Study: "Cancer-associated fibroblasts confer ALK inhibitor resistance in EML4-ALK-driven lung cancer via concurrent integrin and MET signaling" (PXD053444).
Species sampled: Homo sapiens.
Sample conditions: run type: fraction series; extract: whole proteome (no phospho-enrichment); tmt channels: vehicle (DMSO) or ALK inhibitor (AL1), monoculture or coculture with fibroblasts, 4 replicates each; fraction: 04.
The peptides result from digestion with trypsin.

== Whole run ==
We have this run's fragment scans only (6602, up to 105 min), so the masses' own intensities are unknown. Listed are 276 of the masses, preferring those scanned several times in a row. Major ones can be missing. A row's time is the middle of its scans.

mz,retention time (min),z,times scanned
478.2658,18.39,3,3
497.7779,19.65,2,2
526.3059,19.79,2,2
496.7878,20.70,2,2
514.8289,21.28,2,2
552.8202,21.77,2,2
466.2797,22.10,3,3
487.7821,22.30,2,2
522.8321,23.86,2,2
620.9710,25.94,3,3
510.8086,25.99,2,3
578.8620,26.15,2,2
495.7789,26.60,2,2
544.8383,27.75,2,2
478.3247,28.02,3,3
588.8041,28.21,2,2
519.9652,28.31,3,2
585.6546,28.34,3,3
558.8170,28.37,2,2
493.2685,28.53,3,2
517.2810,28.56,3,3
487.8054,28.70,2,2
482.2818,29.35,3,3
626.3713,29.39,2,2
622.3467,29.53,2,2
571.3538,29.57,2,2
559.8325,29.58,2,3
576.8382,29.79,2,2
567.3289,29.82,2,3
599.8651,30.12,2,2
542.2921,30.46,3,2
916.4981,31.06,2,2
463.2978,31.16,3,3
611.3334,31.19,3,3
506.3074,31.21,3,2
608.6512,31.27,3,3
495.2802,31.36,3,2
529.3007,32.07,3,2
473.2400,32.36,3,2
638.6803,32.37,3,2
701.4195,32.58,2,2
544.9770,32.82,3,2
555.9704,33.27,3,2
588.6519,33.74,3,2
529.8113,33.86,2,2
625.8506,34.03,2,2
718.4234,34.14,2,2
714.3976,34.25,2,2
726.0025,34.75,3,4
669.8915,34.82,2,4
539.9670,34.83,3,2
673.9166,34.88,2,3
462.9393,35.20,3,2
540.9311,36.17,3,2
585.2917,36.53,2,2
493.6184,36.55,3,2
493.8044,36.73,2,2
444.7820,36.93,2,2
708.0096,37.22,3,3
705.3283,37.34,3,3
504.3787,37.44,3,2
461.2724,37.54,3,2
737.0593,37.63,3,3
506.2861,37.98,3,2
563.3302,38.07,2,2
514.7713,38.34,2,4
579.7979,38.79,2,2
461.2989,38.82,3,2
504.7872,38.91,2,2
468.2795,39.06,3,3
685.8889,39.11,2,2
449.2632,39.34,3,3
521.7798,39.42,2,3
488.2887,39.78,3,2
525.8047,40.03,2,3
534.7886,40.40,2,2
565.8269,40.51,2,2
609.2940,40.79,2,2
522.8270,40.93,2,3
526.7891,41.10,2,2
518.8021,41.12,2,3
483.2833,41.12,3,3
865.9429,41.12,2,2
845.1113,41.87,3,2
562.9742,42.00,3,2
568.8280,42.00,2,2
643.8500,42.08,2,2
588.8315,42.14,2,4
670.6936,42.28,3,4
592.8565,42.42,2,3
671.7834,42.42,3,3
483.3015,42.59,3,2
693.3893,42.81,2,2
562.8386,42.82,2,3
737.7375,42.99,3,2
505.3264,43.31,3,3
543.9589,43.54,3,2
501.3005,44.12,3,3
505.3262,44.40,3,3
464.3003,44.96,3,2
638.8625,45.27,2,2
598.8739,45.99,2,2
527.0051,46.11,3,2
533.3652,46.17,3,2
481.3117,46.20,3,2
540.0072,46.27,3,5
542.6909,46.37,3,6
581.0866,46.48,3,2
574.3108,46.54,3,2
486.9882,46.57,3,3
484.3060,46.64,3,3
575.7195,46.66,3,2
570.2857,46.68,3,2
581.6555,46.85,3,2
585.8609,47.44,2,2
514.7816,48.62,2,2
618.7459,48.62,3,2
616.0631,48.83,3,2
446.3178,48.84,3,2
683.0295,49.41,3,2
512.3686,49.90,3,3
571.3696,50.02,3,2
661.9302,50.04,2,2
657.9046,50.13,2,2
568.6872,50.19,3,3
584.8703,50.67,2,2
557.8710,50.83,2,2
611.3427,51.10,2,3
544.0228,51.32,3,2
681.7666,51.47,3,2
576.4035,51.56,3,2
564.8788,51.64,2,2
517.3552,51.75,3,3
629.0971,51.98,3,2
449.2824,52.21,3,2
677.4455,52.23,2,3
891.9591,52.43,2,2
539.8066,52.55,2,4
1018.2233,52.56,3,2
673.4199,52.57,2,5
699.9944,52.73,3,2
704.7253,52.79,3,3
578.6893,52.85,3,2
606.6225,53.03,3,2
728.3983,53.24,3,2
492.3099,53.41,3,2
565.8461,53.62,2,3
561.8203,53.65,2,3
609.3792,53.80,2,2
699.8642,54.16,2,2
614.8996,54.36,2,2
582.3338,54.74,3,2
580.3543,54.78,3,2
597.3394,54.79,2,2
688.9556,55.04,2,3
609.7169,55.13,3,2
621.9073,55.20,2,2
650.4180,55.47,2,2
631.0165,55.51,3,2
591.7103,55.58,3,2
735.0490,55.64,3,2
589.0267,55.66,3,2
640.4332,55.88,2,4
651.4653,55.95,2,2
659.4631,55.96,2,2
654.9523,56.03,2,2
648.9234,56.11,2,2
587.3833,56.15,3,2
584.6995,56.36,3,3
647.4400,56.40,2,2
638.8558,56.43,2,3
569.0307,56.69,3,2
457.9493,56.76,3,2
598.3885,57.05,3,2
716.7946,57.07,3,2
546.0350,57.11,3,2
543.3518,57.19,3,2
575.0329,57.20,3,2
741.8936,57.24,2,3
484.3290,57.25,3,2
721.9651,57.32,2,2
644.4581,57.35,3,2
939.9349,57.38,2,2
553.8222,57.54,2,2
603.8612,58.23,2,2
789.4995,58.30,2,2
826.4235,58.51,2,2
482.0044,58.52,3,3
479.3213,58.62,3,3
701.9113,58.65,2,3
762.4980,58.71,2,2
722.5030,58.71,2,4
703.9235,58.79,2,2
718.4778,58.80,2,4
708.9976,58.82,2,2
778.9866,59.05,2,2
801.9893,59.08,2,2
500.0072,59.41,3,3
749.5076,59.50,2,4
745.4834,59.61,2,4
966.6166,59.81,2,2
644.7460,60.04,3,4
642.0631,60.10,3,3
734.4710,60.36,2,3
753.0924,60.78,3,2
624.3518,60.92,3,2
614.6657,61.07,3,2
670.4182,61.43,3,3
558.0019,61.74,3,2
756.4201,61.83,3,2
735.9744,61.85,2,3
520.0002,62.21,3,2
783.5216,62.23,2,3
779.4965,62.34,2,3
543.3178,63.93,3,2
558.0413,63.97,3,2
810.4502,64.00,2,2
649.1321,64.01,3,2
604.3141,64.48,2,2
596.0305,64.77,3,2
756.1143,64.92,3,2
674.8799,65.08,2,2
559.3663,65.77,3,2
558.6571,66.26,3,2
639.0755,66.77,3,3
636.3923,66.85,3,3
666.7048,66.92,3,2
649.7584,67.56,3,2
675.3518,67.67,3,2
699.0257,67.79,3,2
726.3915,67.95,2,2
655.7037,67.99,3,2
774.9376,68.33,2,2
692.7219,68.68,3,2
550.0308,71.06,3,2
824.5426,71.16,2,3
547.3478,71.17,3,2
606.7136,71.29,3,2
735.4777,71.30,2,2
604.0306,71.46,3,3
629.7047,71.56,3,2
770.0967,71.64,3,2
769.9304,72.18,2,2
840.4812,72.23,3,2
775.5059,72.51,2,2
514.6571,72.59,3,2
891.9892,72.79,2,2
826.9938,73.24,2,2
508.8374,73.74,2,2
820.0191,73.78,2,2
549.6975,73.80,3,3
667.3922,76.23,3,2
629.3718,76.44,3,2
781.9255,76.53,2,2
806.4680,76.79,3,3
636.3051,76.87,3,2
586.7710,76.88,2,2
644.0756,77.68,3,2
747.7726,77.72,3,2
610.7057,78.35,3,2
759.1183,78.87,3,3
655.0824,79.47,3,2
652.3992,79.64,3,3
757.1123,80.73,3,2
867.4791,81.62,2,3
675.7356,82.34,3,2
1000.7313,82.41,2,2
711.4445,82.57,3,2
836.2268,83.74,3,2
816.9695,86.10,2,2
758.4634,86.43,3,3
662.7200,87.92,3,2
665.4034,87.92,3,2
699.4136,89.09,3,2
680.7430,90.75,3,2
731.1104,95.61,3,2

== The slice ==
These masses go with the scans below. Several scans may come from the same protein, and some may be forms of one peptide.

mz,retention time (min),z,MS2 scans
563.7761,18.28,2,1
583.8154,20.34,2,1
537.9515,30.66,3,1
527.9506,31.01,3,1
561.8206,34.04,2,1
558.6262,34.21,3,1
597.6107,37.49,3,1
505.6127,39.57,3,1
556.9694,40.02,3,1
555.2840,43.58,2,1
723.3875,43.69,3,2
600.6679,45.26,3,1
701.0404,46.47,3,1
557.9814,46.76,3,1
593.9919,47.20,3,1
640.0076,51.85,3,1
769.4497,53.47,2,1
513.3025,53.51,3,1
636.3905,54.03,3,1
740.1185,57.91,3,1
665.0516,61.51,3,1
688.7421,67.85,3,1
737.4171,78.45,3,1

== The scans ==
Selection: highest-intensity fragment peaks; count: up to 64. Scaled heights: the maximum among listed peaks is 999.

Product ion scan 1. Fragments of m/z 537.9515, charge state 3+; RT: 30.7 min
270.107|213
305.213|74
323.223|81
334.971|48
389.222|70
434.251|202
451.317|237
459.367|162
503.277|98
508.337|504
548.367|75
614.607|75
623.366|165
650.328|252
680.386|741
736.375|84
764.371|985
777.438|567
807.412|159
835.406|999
Matched peaks: {"451.317": "y1 +K[TMTpro]", "508.337": "y2 +G", "623.366": "y3 +D", "680.386": "y4 +G", "777.438": "y5 +P", "389.222": "y5^2", "434.251": "b1 +[TMTpro]-E", "650.328": "b3 +SE", "764.371": "b4 +N", "835.406": "b5 +A", "503.277": "b2-H2O", "736.375": "a4", "807.412": "a5", "270.107": "int. PGD", "305.213": "whole tag"}
Match: [TMTpro]-ESENAPGDGK[TMTpro] (0.99)
Protein: E3 ubiquitin-protein ligase RBBP6 (RBBP6, Q7Z6E9)

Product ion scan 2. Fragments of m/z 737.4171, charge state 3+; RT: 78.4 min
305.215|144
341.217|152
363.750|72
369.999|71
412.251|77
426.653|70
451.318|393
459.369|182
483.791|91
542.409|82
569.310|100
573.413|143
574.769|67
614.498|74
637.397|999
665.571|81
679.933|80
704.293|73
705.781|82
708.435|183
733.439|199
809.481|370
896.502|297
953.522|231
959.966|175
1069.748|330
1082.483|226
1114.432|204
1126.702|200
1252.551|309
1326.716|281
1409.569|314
Matched peaks: {"451.318": "y1 +K[TMTpro]", "637.397": "y2 +W", "708.435": "y3 +A", "809.481": "y4 +T", "733.439": "b4", "896.502": "b5 +Y", "953.522": "b6 +G", "305.215": "whole tag"}
Match: [TMTpro]-ILSDYGTTFVTAWK[TMTpro] (0.99)
Protein: Late secretory pathway protein AVL9 homolog (AVL9, Q8NBF6)

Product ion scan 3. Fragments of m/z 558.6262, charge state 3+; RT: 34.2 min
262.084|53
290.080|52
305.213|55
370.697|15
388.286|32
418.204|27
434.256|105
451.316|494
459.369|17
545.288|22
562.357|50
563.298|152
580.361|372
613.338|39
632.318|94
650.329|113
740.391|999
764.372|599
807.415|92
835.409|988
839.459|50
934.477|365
Matched peaks: {"451.316": "y1 +K[TMTpro]", "580.361": "y2 +E", "740.391": "y3 +C[Carbamidomethyl]", "370.697": "y3^2", "839.459": "y4 +V", "434.256": "b1 +[TMTpro]-E", "563.298": "b2 +E", "650.329": "b3 +S", "764.372": "b4 +N", "835.409": "b5 +A", "934.477": "b6 +V", "545.288": "b2-H2O", "632.318": "b3-H2O", "807.415": "a5", "262.084": "int. C[Carbamidomethyl]E-CO", "290.080": "int. C[Carbamidomethyl]E", "305.213": "whole tag"}
Match: [TMTpro]-EESNAVC[Carbamidomethyl]EK[TMTpro] (0.99)
Protein: Alpha-2-macroglobulin (A2M, Q7SIH1, Bos taurus), a common contaminant

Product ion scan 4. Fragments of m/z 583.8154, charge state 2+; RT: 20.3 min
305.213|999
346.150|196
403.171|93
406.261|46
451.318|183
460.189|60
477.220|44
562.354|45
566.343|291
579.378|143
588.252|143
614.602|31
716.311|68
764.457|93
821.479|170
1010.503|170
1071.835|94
Matched peaks: {"451.318": "y1 +K[TMTpro]", "579.378": "y2 +Q", "764.457": "y4 +GQ", "821.479": "y5 +G", "403.171": "b4", "460.189": "b5 +G", "588.252": "b6 +Q", "716.311": "b7 +Q", "562.354": "y2-NH3", "305.213": "whole tag"}
Match: [Acetyl]-MATGGQQK[TMTpro] (0.90)
Protein: Solute carrier family 25 member 33 (SLC25A33, Q9BSK2)

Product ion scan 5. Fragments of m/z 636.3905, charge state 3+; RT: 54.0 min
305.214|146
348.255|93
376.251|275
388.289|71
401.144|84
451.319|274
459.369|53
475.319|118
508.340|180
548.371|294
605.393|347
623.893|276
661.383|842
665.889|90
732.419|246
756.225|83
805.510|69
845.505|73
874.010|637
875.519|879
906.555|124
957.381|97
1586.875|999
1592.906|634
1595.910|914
Matched peaks: {"451.319": "y1 +K[TMTpro]", "548.371": "y2 +P", "605.393": "y3 +G", "805.510": "y5 +SL", "906.555": "y6 +T", "623.893": "y9^2 +AIR", "376.251": "b1 +[TMTpro]-A", "475.319": "b2 +V", "661.383": "b4 +AD", "732.419": "b5 +A", "845.505": "b6 +I", "348.255": "a1", "305.214": "whole tag"}
Match: [TMTpro]-AVADAIRTSLGPK[TMTpro] (0.99)
Protein: T-complex protein 1 subunit delta (CCT4, P50991)

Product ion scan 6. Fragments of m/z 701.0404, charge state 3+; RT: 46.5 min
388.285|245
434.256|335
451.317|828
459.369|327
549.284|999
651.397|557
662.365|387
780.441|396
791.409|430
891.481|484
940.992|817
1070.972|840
Matched peaks: {"451.317": "y1 +K[TMTpro]", "651.397": "y3 +AE", "780.441": "y4 +E", "434.256": "b1 +[TMTpro]-E", "549.284": "b2 +D", "662.365": "b3 +I", "791.409": "b4 +E", "891.481": "y5-NH3"}
Match: [TMTpro]-EDIERM[Oxidation]VQEAEK[TMTpro] (0.99)
Protein: Heat shock cognate 71 kDa protein (HSPA8, P11142)

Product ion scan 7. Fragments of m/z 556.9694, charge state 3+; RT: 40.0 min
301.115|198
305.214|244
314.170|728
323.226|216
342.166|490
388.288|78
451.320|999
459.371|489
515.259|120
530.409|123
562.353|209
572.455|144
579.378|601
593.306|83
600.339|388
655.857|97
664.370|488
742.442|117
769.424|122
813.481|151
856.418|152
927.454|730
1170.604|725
Matched peaks: {"451.320": "y1 +K[TMTpro]", "579.378": "y2 +Q", "742.442": "y3 +Y", "813.481": "y4 +A", "600.339": "y7^2 +TER", "664.370": "y8^2 +Q", "342.166": "b3 +[Acetyl]-ADI", "856.418": "b7", "927.454": "b8 +A", "562.353": "y2-NH3", "655.857": "y8-NH3^2", "769.424": "y10-H2O^2", "314.170": "a3", "515.259": "int. QTER", "305.214": "whole tag"}
Match: [Acetyl]-ADIQTERAYQK[TMTpro] (0.99)
Protein: Small ribosomal subunit protein uS17 (RPS11, P62280)

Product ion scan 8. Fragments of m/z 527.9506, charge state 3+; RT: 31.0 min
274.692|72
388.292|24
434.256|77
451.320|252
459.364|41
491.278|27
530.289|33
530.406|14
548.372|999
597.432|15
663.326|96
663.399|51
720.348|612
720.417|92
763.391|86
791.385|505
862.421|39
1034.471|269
Matched peaks: {"451.320": "y1 +K[TMTpro]", "548.372": "y2 +P", "274.692": "y2^2", "663.399": "y3 +D", "720.417": "y4 +G", "434.256": "b1 +[TMTpro]-E", "491.278": "b2 +G", "663.326": "b4 +GD", "720.348": "b5 +G", "791.385": "b6 +A", "862.421": "b7 +A", "1034.471": "b9 +GD", "530.289": "b3-H2O", "763.391": "a6"}
Match: [TMTpro]-EGGDGAAGDPK[TMTpro] (0.99)
Protein: 28 kDa heat- and acid-stable phosphoprotein (PDAP1, Q13442)

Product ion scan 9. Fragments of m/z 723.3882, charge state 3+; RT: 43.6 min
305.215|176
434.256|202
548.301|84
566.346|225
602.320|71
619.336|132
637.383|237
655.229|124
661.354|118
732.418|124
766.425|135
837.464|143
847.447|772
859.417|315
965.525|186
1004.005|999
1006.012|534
Matched peaks: {"566.346": "y2 +DK[TMTpro]", "637.383": "y3 +A", "766.425": "y4 +E", "837.464": "y5 +A", "965.525": "y6 +Q", "661.354": "y9^2 +RAE", "434.256": "b1 +[TMTpro]-E", "548.301": "b2 +N", "619.336": "b3 +A", "732.418": "b4 +I", "847.447": "b5 +D", "602.320": "b8^2 +RAE", "859.417": "b13^2", "305.215": "whole tag"}
Match: [TMTpro]-ENAIDRAEQAEADK[TMTpro] (0.60) or [TMTpro]-ENALDRAEQAEADK[TMTpro] (0.35)
Protein: Tropomyosin beta chain (TPM2, P07951) (or a close relative)

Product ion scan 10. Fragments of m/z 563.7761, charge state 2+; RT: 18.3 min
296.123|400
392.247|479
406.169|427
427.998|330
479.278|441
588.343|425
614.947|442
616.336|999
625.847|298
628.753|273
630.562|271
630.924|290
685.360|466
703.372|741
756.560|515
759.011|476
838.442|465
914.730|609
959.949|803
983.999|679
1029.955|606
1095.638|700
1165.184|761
Matched peaks: {"296.123": "y2 +YN", "392.247": "b1 +[TMTpro]-S", "479.278": "b2 +S", "616.336": "b3 +H", "703.372": "b4 +S", "406.169": "y3-H2O", "685.360": "b4-H2O", "588.343": "a3"}
Match: [TMTpro]-SSHSQYN (0.95)
Protein: Protein CDV3 homolog (CDV3, Q9UKY7)

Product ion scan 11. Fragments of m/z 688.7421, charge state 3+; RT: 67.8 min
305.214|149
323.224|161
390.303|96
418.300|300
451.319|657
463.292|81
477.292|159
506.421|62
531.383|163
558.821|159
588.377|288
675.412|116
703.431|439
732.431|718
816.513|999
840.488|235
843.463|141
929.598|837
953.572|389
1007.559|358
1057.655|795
Matched peaks: {"451.319": "y1 +K[TMTpro]", "588.377": "y2 +H", "675.412": "y3 +S", "732.431": "y4 +G", "1007.559": "y6 +FQ", "418.300": "b1 +[TMTpro]-I", "531.383": "b2 +I", "703.431": "b4 +GD", "816.513": "b5 +L", "929.598": "b6 +L", "1057.655": "b7 +Q", "843.463": "y5-NH3", "390.303": "a1", "305.214": "whole tag"}
Match: [TMTpro]-IIGDLLQFQGSHK[TMTpro] (0.99)
Protein: Proteasome activator complex subunit 4 (PSME4, Q14997)

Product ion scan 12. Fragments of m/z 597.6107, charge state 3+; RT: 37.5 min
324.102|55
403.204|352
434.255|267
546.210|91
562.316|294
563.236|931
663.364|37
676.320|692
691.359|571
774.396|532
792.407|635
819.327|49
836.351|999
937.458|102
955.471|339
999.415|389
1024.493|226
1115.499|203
Matched peaks: {"403.204": "y4", "563.236": "y5 +C[Carbamidomethyl]", "676.320": "y6 +I", "836.351": "y7 +C[Carbamidomethyl]", "999.415": "y8 +Y", "434.255": "b1 +[TMTpro]-E", "562.316": "b2 +Q", "691.359": "b3 +E", "792.407": "b4 +T", "955.471": "b5 +Y", "1115.499": "b6 +C[Carbamidomethyl]", "546.210": "y5-NH3", "819.327": "y7-NH3", "774.396": "b4-H2O", "937.458": "b5-H2O", "663.364": "a3", "324.102": "int. YC[Carbamidomethyl]"}
Match: [TMTpro]-EQETYC[Carbamidomethyl]IC[Carbamidomethyl]GNGR (0.99)
Protein: Alpha-2-macroglobulin (A2M, Q7SIH1, Bos taurus), a common contaminant

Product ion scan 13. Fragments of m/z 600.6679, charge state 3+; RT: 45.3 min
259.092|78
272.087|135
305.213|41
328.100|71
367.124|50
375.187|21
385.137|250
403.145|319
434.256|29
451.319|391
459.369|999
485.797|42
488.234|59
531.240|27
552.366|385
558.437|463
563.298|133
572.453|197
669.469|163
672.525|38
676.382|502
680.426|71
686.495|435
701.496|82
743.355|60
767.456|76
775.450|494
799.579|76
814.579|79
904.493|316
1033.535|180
Matched peaks: {"451.319": "y1 +K[TMTpro]", "552.366": "y2 +T", "680.426": "y3 +Q", "767.456": "y4 +S", "434.256": "b1 +[TMTpro]-E", "563.298": "b2 +E", "676.382": "b3 +L", "775.450": "b4 +V", "904.493": "b5 +E", "1033.535": "b6 +E", "259.092": "int. EE", "305.213": "whole tag"}
Match: [TMTpro]-EELVEESQTK[TMTpro] (0.99)
Protein: Pseudouridine-5'-phosphatase (PUDP, Q08623)

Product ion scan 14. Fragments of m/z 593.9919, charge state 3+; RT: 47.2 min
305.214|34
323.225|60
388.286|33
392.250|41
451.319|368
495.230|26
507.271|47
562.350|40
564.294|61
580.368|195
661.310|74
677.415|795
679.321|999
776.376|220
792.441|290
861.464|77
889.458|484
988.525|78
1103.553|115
Matched peaks: {"451.319": "y1 +K[TMTpro]", "580.368": "y2 +E", "677.415": "y3 +P", "792.441": "y4 +D", "392.250": "b1 +[TMTpro]-S", "507.271": "b2 +D", "564.294": "b3 +G", "679.321": "b4 +D", "776.376": "b5 +P", "889.458": "b6 +I", "988.525": "b7 +V", "1103.553": "b8 +D", "562.350": "y2-H2O", "661.310": "b4-H2O", "861.464": "a6", "305.214": "whole tag"}
Match: [TMTpro]-SDGDPIVDPEK[TMTpro] (0.99)
Protein: SWI/SNF complex subunit SMARCC2 (SMARCC2, Q8TAQ2)

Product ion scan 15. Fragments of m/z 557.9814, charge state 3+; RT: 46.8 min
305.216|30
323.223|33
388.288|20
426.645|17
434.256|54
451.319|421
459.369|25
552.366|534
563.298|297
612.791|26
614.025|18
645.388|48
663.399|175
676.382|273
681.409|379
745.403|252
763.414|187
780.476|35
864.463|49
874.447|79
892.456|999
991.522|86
Matched peaks: {"451.319": "y1 +K[TMTpro]", "552.366": "y2 +T", "681.409": "y3 +E", "780.476": "y4 +V", "434.256": "b1 +[TMTpro]-E", "563.298": "b2 +E", "676.382": "b3 +L", "763.414": "b4 +S", "892.456": "b5 +E", "991.522": "b6 +V", "663.399": "y3-H2O", "745.403": "b4-H2O", "874.447": "b5-H2O", "864.463": "a5", "305.216": "whole tag"}
Match: [TMTpro]-EELSEVETK[TMTpro] (0.99)
Protein: Early endosome antigen 1 (EEA1, Q15075)

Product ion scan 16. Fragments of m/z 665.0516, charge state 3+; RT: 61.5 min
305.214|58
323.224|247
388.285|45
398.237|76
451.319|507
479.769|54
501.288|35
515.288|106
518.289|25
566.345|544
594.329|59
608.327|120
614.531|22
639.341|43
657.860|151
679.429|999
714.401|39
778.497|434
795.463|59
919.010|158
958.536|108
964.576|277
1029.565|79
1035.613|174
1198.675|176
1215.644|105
Matched peaks: {"451.319": "y1 +K[TMTpro]", "679.429": "y3 +VE", "778.497": "y4 +V", "964.576": "y6 +GE", "1035.613": "y7 +A", "958.536": "b6", "479.769": "b6^2", "1029.565": "b7 +A", "515.288": "b7^2", "1215.644": "b9 +GE", "608.327": "b9^2", "657.860": "b10^2 +V", "305.214": "whole tag"}
Match: [TMTpro]-INSHTTAGEVVEK[TMTpro] (0.50)
Protein: Unconventional myosin-X (MYO10, Q9HD67), if the peptide is right

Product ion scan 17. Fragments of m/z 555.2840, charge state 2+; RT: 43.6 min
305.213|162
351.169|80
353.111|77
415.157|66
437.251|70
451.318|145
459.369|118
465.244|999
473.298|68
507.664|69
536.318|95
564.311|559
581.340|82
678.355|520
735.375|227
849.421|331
Matched peaks: {"465.244": "b1 +[TMTpro]-C[Carbamidomethyl]", "564.311": "b2 +V", "678.355": "b3 +N", "735.375": "b4 +G", "849.421": "b5 +N", "437.251": "a1", "536.318": "a2", "415.157": "int. NGNE", "305.213": "whole tag"}
Match: [TMTpro]-C[Carbamidomethyl]VNGNEL (0.98)
Protein: Mini-chromosome maintenance complex-binding protein (MCMBP, Q9BTE3)

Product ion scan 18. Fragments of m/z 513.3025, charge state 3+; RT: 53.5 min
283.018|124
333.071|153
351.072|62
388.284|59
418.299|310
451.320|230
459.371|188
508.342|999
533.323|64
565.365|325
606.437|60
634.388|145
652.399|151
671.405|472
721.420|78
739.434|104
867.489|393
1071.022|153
Matched peaks: {"451.320": "y1 +K[TMTpro]", "508.342": "y2 +G", "671.405": "y3 +Y", "418.299": "b1 +[TMTpro]-L", "565.365": "b2 +F", "652.399": "b3 +S", "739.434": "b4 +S", "867.489": "b5 +Q", "634.388": "b3-H2O", "721.420": "b4-H2O"}
Match: [TMTpro]-LFSSQYGK[TMTpro] (0.99)
Protein: E3 SUMO-protein ligase RanBP2 (RANBP2, P49792) (or a close relative)

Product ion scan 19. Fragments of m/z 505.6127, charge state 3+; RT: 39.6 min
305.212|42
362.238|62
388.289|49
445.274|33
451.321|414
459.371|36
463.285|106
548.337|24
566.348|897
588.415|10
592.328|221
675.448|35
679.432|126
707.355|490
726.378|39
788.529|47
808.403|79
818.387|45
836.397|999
Matched peaks: {"451.321": "y1 +K[TMTpro]", "566.348": "y2 +D", "679.432": "y3 +L", "362.238": "b1 +[TMTpro]-G", "463.285": "b2 +T", "592.328": "b3 +E", "707.355": "b4 +D", "836.397": "b5 +E", "548.337": "y2-H2O", "445.274": "b2-H2O", "818.387": "b5-H2O", "808.403": "a5"}
Match: [TMTpro]-GTEDELDK[TMTpro] (0.99)
Protein: a variant or close relative of Tropomyosin beta chain (TPM2, P07951)

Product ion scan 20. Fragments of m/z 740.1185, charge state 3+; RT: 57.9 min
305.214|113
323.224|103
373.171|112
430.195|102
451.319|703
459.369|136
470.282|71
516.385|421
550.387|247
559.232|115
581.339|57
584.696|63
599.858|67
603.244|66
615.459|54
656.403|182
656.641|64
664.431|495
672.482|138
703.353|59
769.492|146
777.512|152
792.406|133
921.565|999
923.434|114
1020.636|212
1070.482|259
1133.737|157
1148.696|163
Matched peaks: {"451.319": "y1 +K[TMTpro]", "550.387": "y2 +V", "664.431": "y3 +N", "777.512": "y4 +L", "921.565": "y6 +GS", "1020.636": "y7 +V", "1148.696": "y8 +Q", "656.403": "b3 +[TMTpro]-ITH", "769.492": "b4 +L", "599.858": "b8^2", "470.282": "b6-H2O^2", "305.214": "whole tag"}
Match: [TMTpro]-ITHLSTLQVGSLNVK[TMTpro] (0.99)
Protein: Hydroxyacylglutathione hydrolase, mitochondrial (HAGH, Q16775)

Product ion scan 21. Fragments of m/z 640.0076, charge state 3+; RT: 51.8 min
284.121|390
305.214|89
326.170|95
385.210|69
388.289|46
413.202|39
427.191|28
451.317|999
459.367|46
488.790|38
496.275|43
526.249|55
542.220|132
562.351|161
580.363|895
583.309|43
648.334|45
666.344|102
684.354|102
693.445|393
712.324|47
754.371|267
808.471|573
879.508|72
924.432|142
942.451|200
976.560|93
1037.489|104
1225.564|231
Matched peaks: {"451.317": "y1 +K[TMTpro]", "580.363": "y2 +E", "693.445": "y3 +L", "808.471": "y4 +D", "879.508": "y5 +A", "976.560": "y6 +P", "385.210": "b4", "684.354": "b7 +EGL", "942.451": "b10 +SGN", "1225.564": "b13 +PAD", "562.351": "y2-H2O", "666.344": "b7-H2O", "924.432": "b10-H2O", "284.121": "int. PAD", "326.170": "int. PVE", "413.202": "int. SPVE", "496.275": "int. PVEGL", "526.249": "int. PADLE", "583.309": "int. PVEGLS", "305.214": "whole tag"}
Match: TSPVEGLSGNPADLEK[TMTpro] (0.99)
Protein: Plasma membrane calcium-transporting ATPase 4 (ATP2B4, P23634)

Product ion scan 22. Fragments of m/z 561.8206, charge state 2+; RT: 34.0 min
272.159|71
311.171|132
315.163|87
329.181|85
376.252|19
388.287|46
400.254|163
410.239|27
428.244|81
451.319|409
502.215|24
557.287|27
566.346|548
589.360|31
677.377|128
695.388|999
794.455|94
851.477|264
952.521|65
Matched peaks: {"451.319": "y1 +K[TMTpro]", "566.346": "y2 +D", "695.388": "y3 +E", "794.455": "y4 +V", "851.477": "y5 +G", "952.521": "y6 +T", "272.159": "b3 +GIT", "329.181": "b4 +G", "428.244": "b5 +V", "557.287": "b6 +E", "677.377": "y3-H2O", "311.171": "b4-H2O", "410.239": "b5-H2O", "400.254": "a5"}
Match: GITGVEDK[TMTpro] (0.99)
Protein: Transketolase (TKT, P29401)

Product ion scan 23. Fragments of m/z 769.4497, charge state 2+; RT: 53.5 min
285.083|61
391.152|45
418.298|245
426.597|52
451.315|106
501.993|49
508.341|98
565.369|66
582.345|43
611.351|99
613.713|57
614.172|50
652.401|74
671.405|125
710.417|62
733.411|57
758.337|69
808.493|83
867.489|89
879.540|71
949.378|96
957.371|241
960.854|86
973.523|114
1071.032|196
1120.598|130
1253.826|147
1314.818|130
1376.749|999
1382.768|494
The same neutral mass as scan 18, in a different charge state and at about the same time. Shared peaks include that scan's b1, b2, b3, b5, y1, y2 and y3.
Matched peaks: {"451.315": "y1 +K[TMTpro]", "508.341": "y2 +G", "671.405": "y3 +Y", "973.523": "y6 +SSQ", "1120.598": "y7 +F", "418.298": "b1 +[TMTpro]-L", "565.369": "b2 +F", "652.401": "b3 +S", "867.489": "b5 +SQ"}
Match: [TMTpro]-LFSSQYGK[TMTpro] (0.99)
Protein: E3 SUMO-protein ligase RanBP2 (RANBP2, P49792) (or a close relative)

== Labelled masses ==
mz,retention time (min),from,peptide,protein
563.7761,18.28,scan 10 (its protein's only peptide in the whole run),[TMTpro]-SSHSQYN,CDV3 (rests on one peptide)
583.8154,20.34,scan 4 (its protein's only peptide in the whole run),[Acetyl]-MATGGQQK[TMTpro],SLC25A33 (rests on one peptide)
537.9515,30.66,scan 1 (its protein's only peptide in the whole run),[TMTpro]-ESENAPGDGK[TMTpro],RBBP6 (rests on one peptide)
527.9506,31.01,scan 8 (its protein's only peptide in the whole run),[TMTpro]-EGGDGAAGDPK[TMTpro],PDAP1 (rests on one peptide)
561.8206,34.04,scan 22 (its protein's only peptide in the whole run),GITGVEDK[TMTpro],TKT (rests on one peptide)
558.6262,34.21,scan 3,[TMTpro]-EESNAVC[Carbamidomethyl]EK[TMTpro],"A2M of Bos taurus, a contaminant"
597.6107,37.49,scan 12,[TMTpro]-EQETYC[Carbamidomethyl]IC[Carbamidomethyl]GNGR,"A2M of Bos taurus, a contaminant"
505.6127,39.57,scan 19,[TMTpro]-GTEDELDK[TMTpro],a variant or close relative of TPM2
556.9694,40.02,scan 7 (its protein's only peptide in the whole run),[Acetyl]-ADIQTERAYQK[TMTpro],RPS11 (rests on one peptide)
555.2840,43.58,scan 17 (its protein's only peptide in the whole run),[TMTpro]-C[Carbamidomethyl]VNGNEL,MCMBP (rests on one peptide)
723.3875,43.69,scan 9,[TMTpro]-ENAIDRAEQAEADK[TMTpro] (I or L uncertain),TPM2 (or a close relative)
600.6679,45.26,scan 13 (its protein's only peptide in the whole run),[TMTpro]-EELVEESQTK[TMTpro],PUDP (rests on one peptide)
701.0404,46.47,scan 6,[TMTpro]-EDIERM[Oxidation]VQEAEK[TMTpro],HSPA8
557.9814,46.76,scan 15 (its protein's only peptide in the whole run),[TMTpro]-EELSEVETK[TMTpro],EEA1 (rests on one peptide)
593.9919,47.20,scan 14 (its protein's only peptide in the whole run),[TMTpro]-SDGDPIVDPEK[TMTpro],SMARCC2 (rests on one peptide)
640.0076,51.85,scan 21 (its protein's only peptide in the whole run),TSPVEGLSGNPADLEK[TMTpro],ATP2B4 (rests on one peptide)
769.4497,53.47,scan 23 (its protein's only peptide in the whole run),[TMTpro]-LFSSQYGK[TMTpro],RANBP2 (or a close relative) (rests on one peptide)
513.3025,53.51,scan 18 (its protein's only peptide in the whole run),[TMTpro]-LFSSQYGK[TMTpro],RANBP2 (or a close relative) (rests on one peptide)
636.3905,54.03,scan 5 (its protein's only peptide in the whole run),[TMTpro]-AVADAIRTSLGPK[TMTpro],CCT4 (rests on one peptide)
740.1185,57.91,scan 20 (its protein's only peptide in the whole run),[TMTpro]-ITHLSTLQVGSLNVK[TMTpro],HAGH (rests on one peptide)
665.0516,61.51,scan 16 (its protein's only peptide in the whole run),[TMTpro]-INSHTTAGEVVEK[TMTpro] (uncertain),"MYO10, if the peptide is right (rests on one peptide)"
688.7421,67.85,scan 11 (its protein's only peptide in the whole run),[TMTpro]-IIGDLLQFQGSHK[TMTpro],PSME4 (rests on one peptide)
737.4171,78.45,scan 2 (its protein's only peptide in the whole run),[TMTpro]-ILSDYGTTFVTAWK[TMTpro],AVL9 (rests on one peptide)

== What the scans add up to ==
- Scans 3 and 12: 2 peptides of Alpha-2-macroglobulin (A2M, Q7SIH1, Bos taurus), a common contaminant. These scans cover residues 281-289 and 843-854 of its 1510 residues.
- Scans 9 and 19: 2 peptides of Tropomyosin beta chain (TPM2, P07951) or of its close relatives.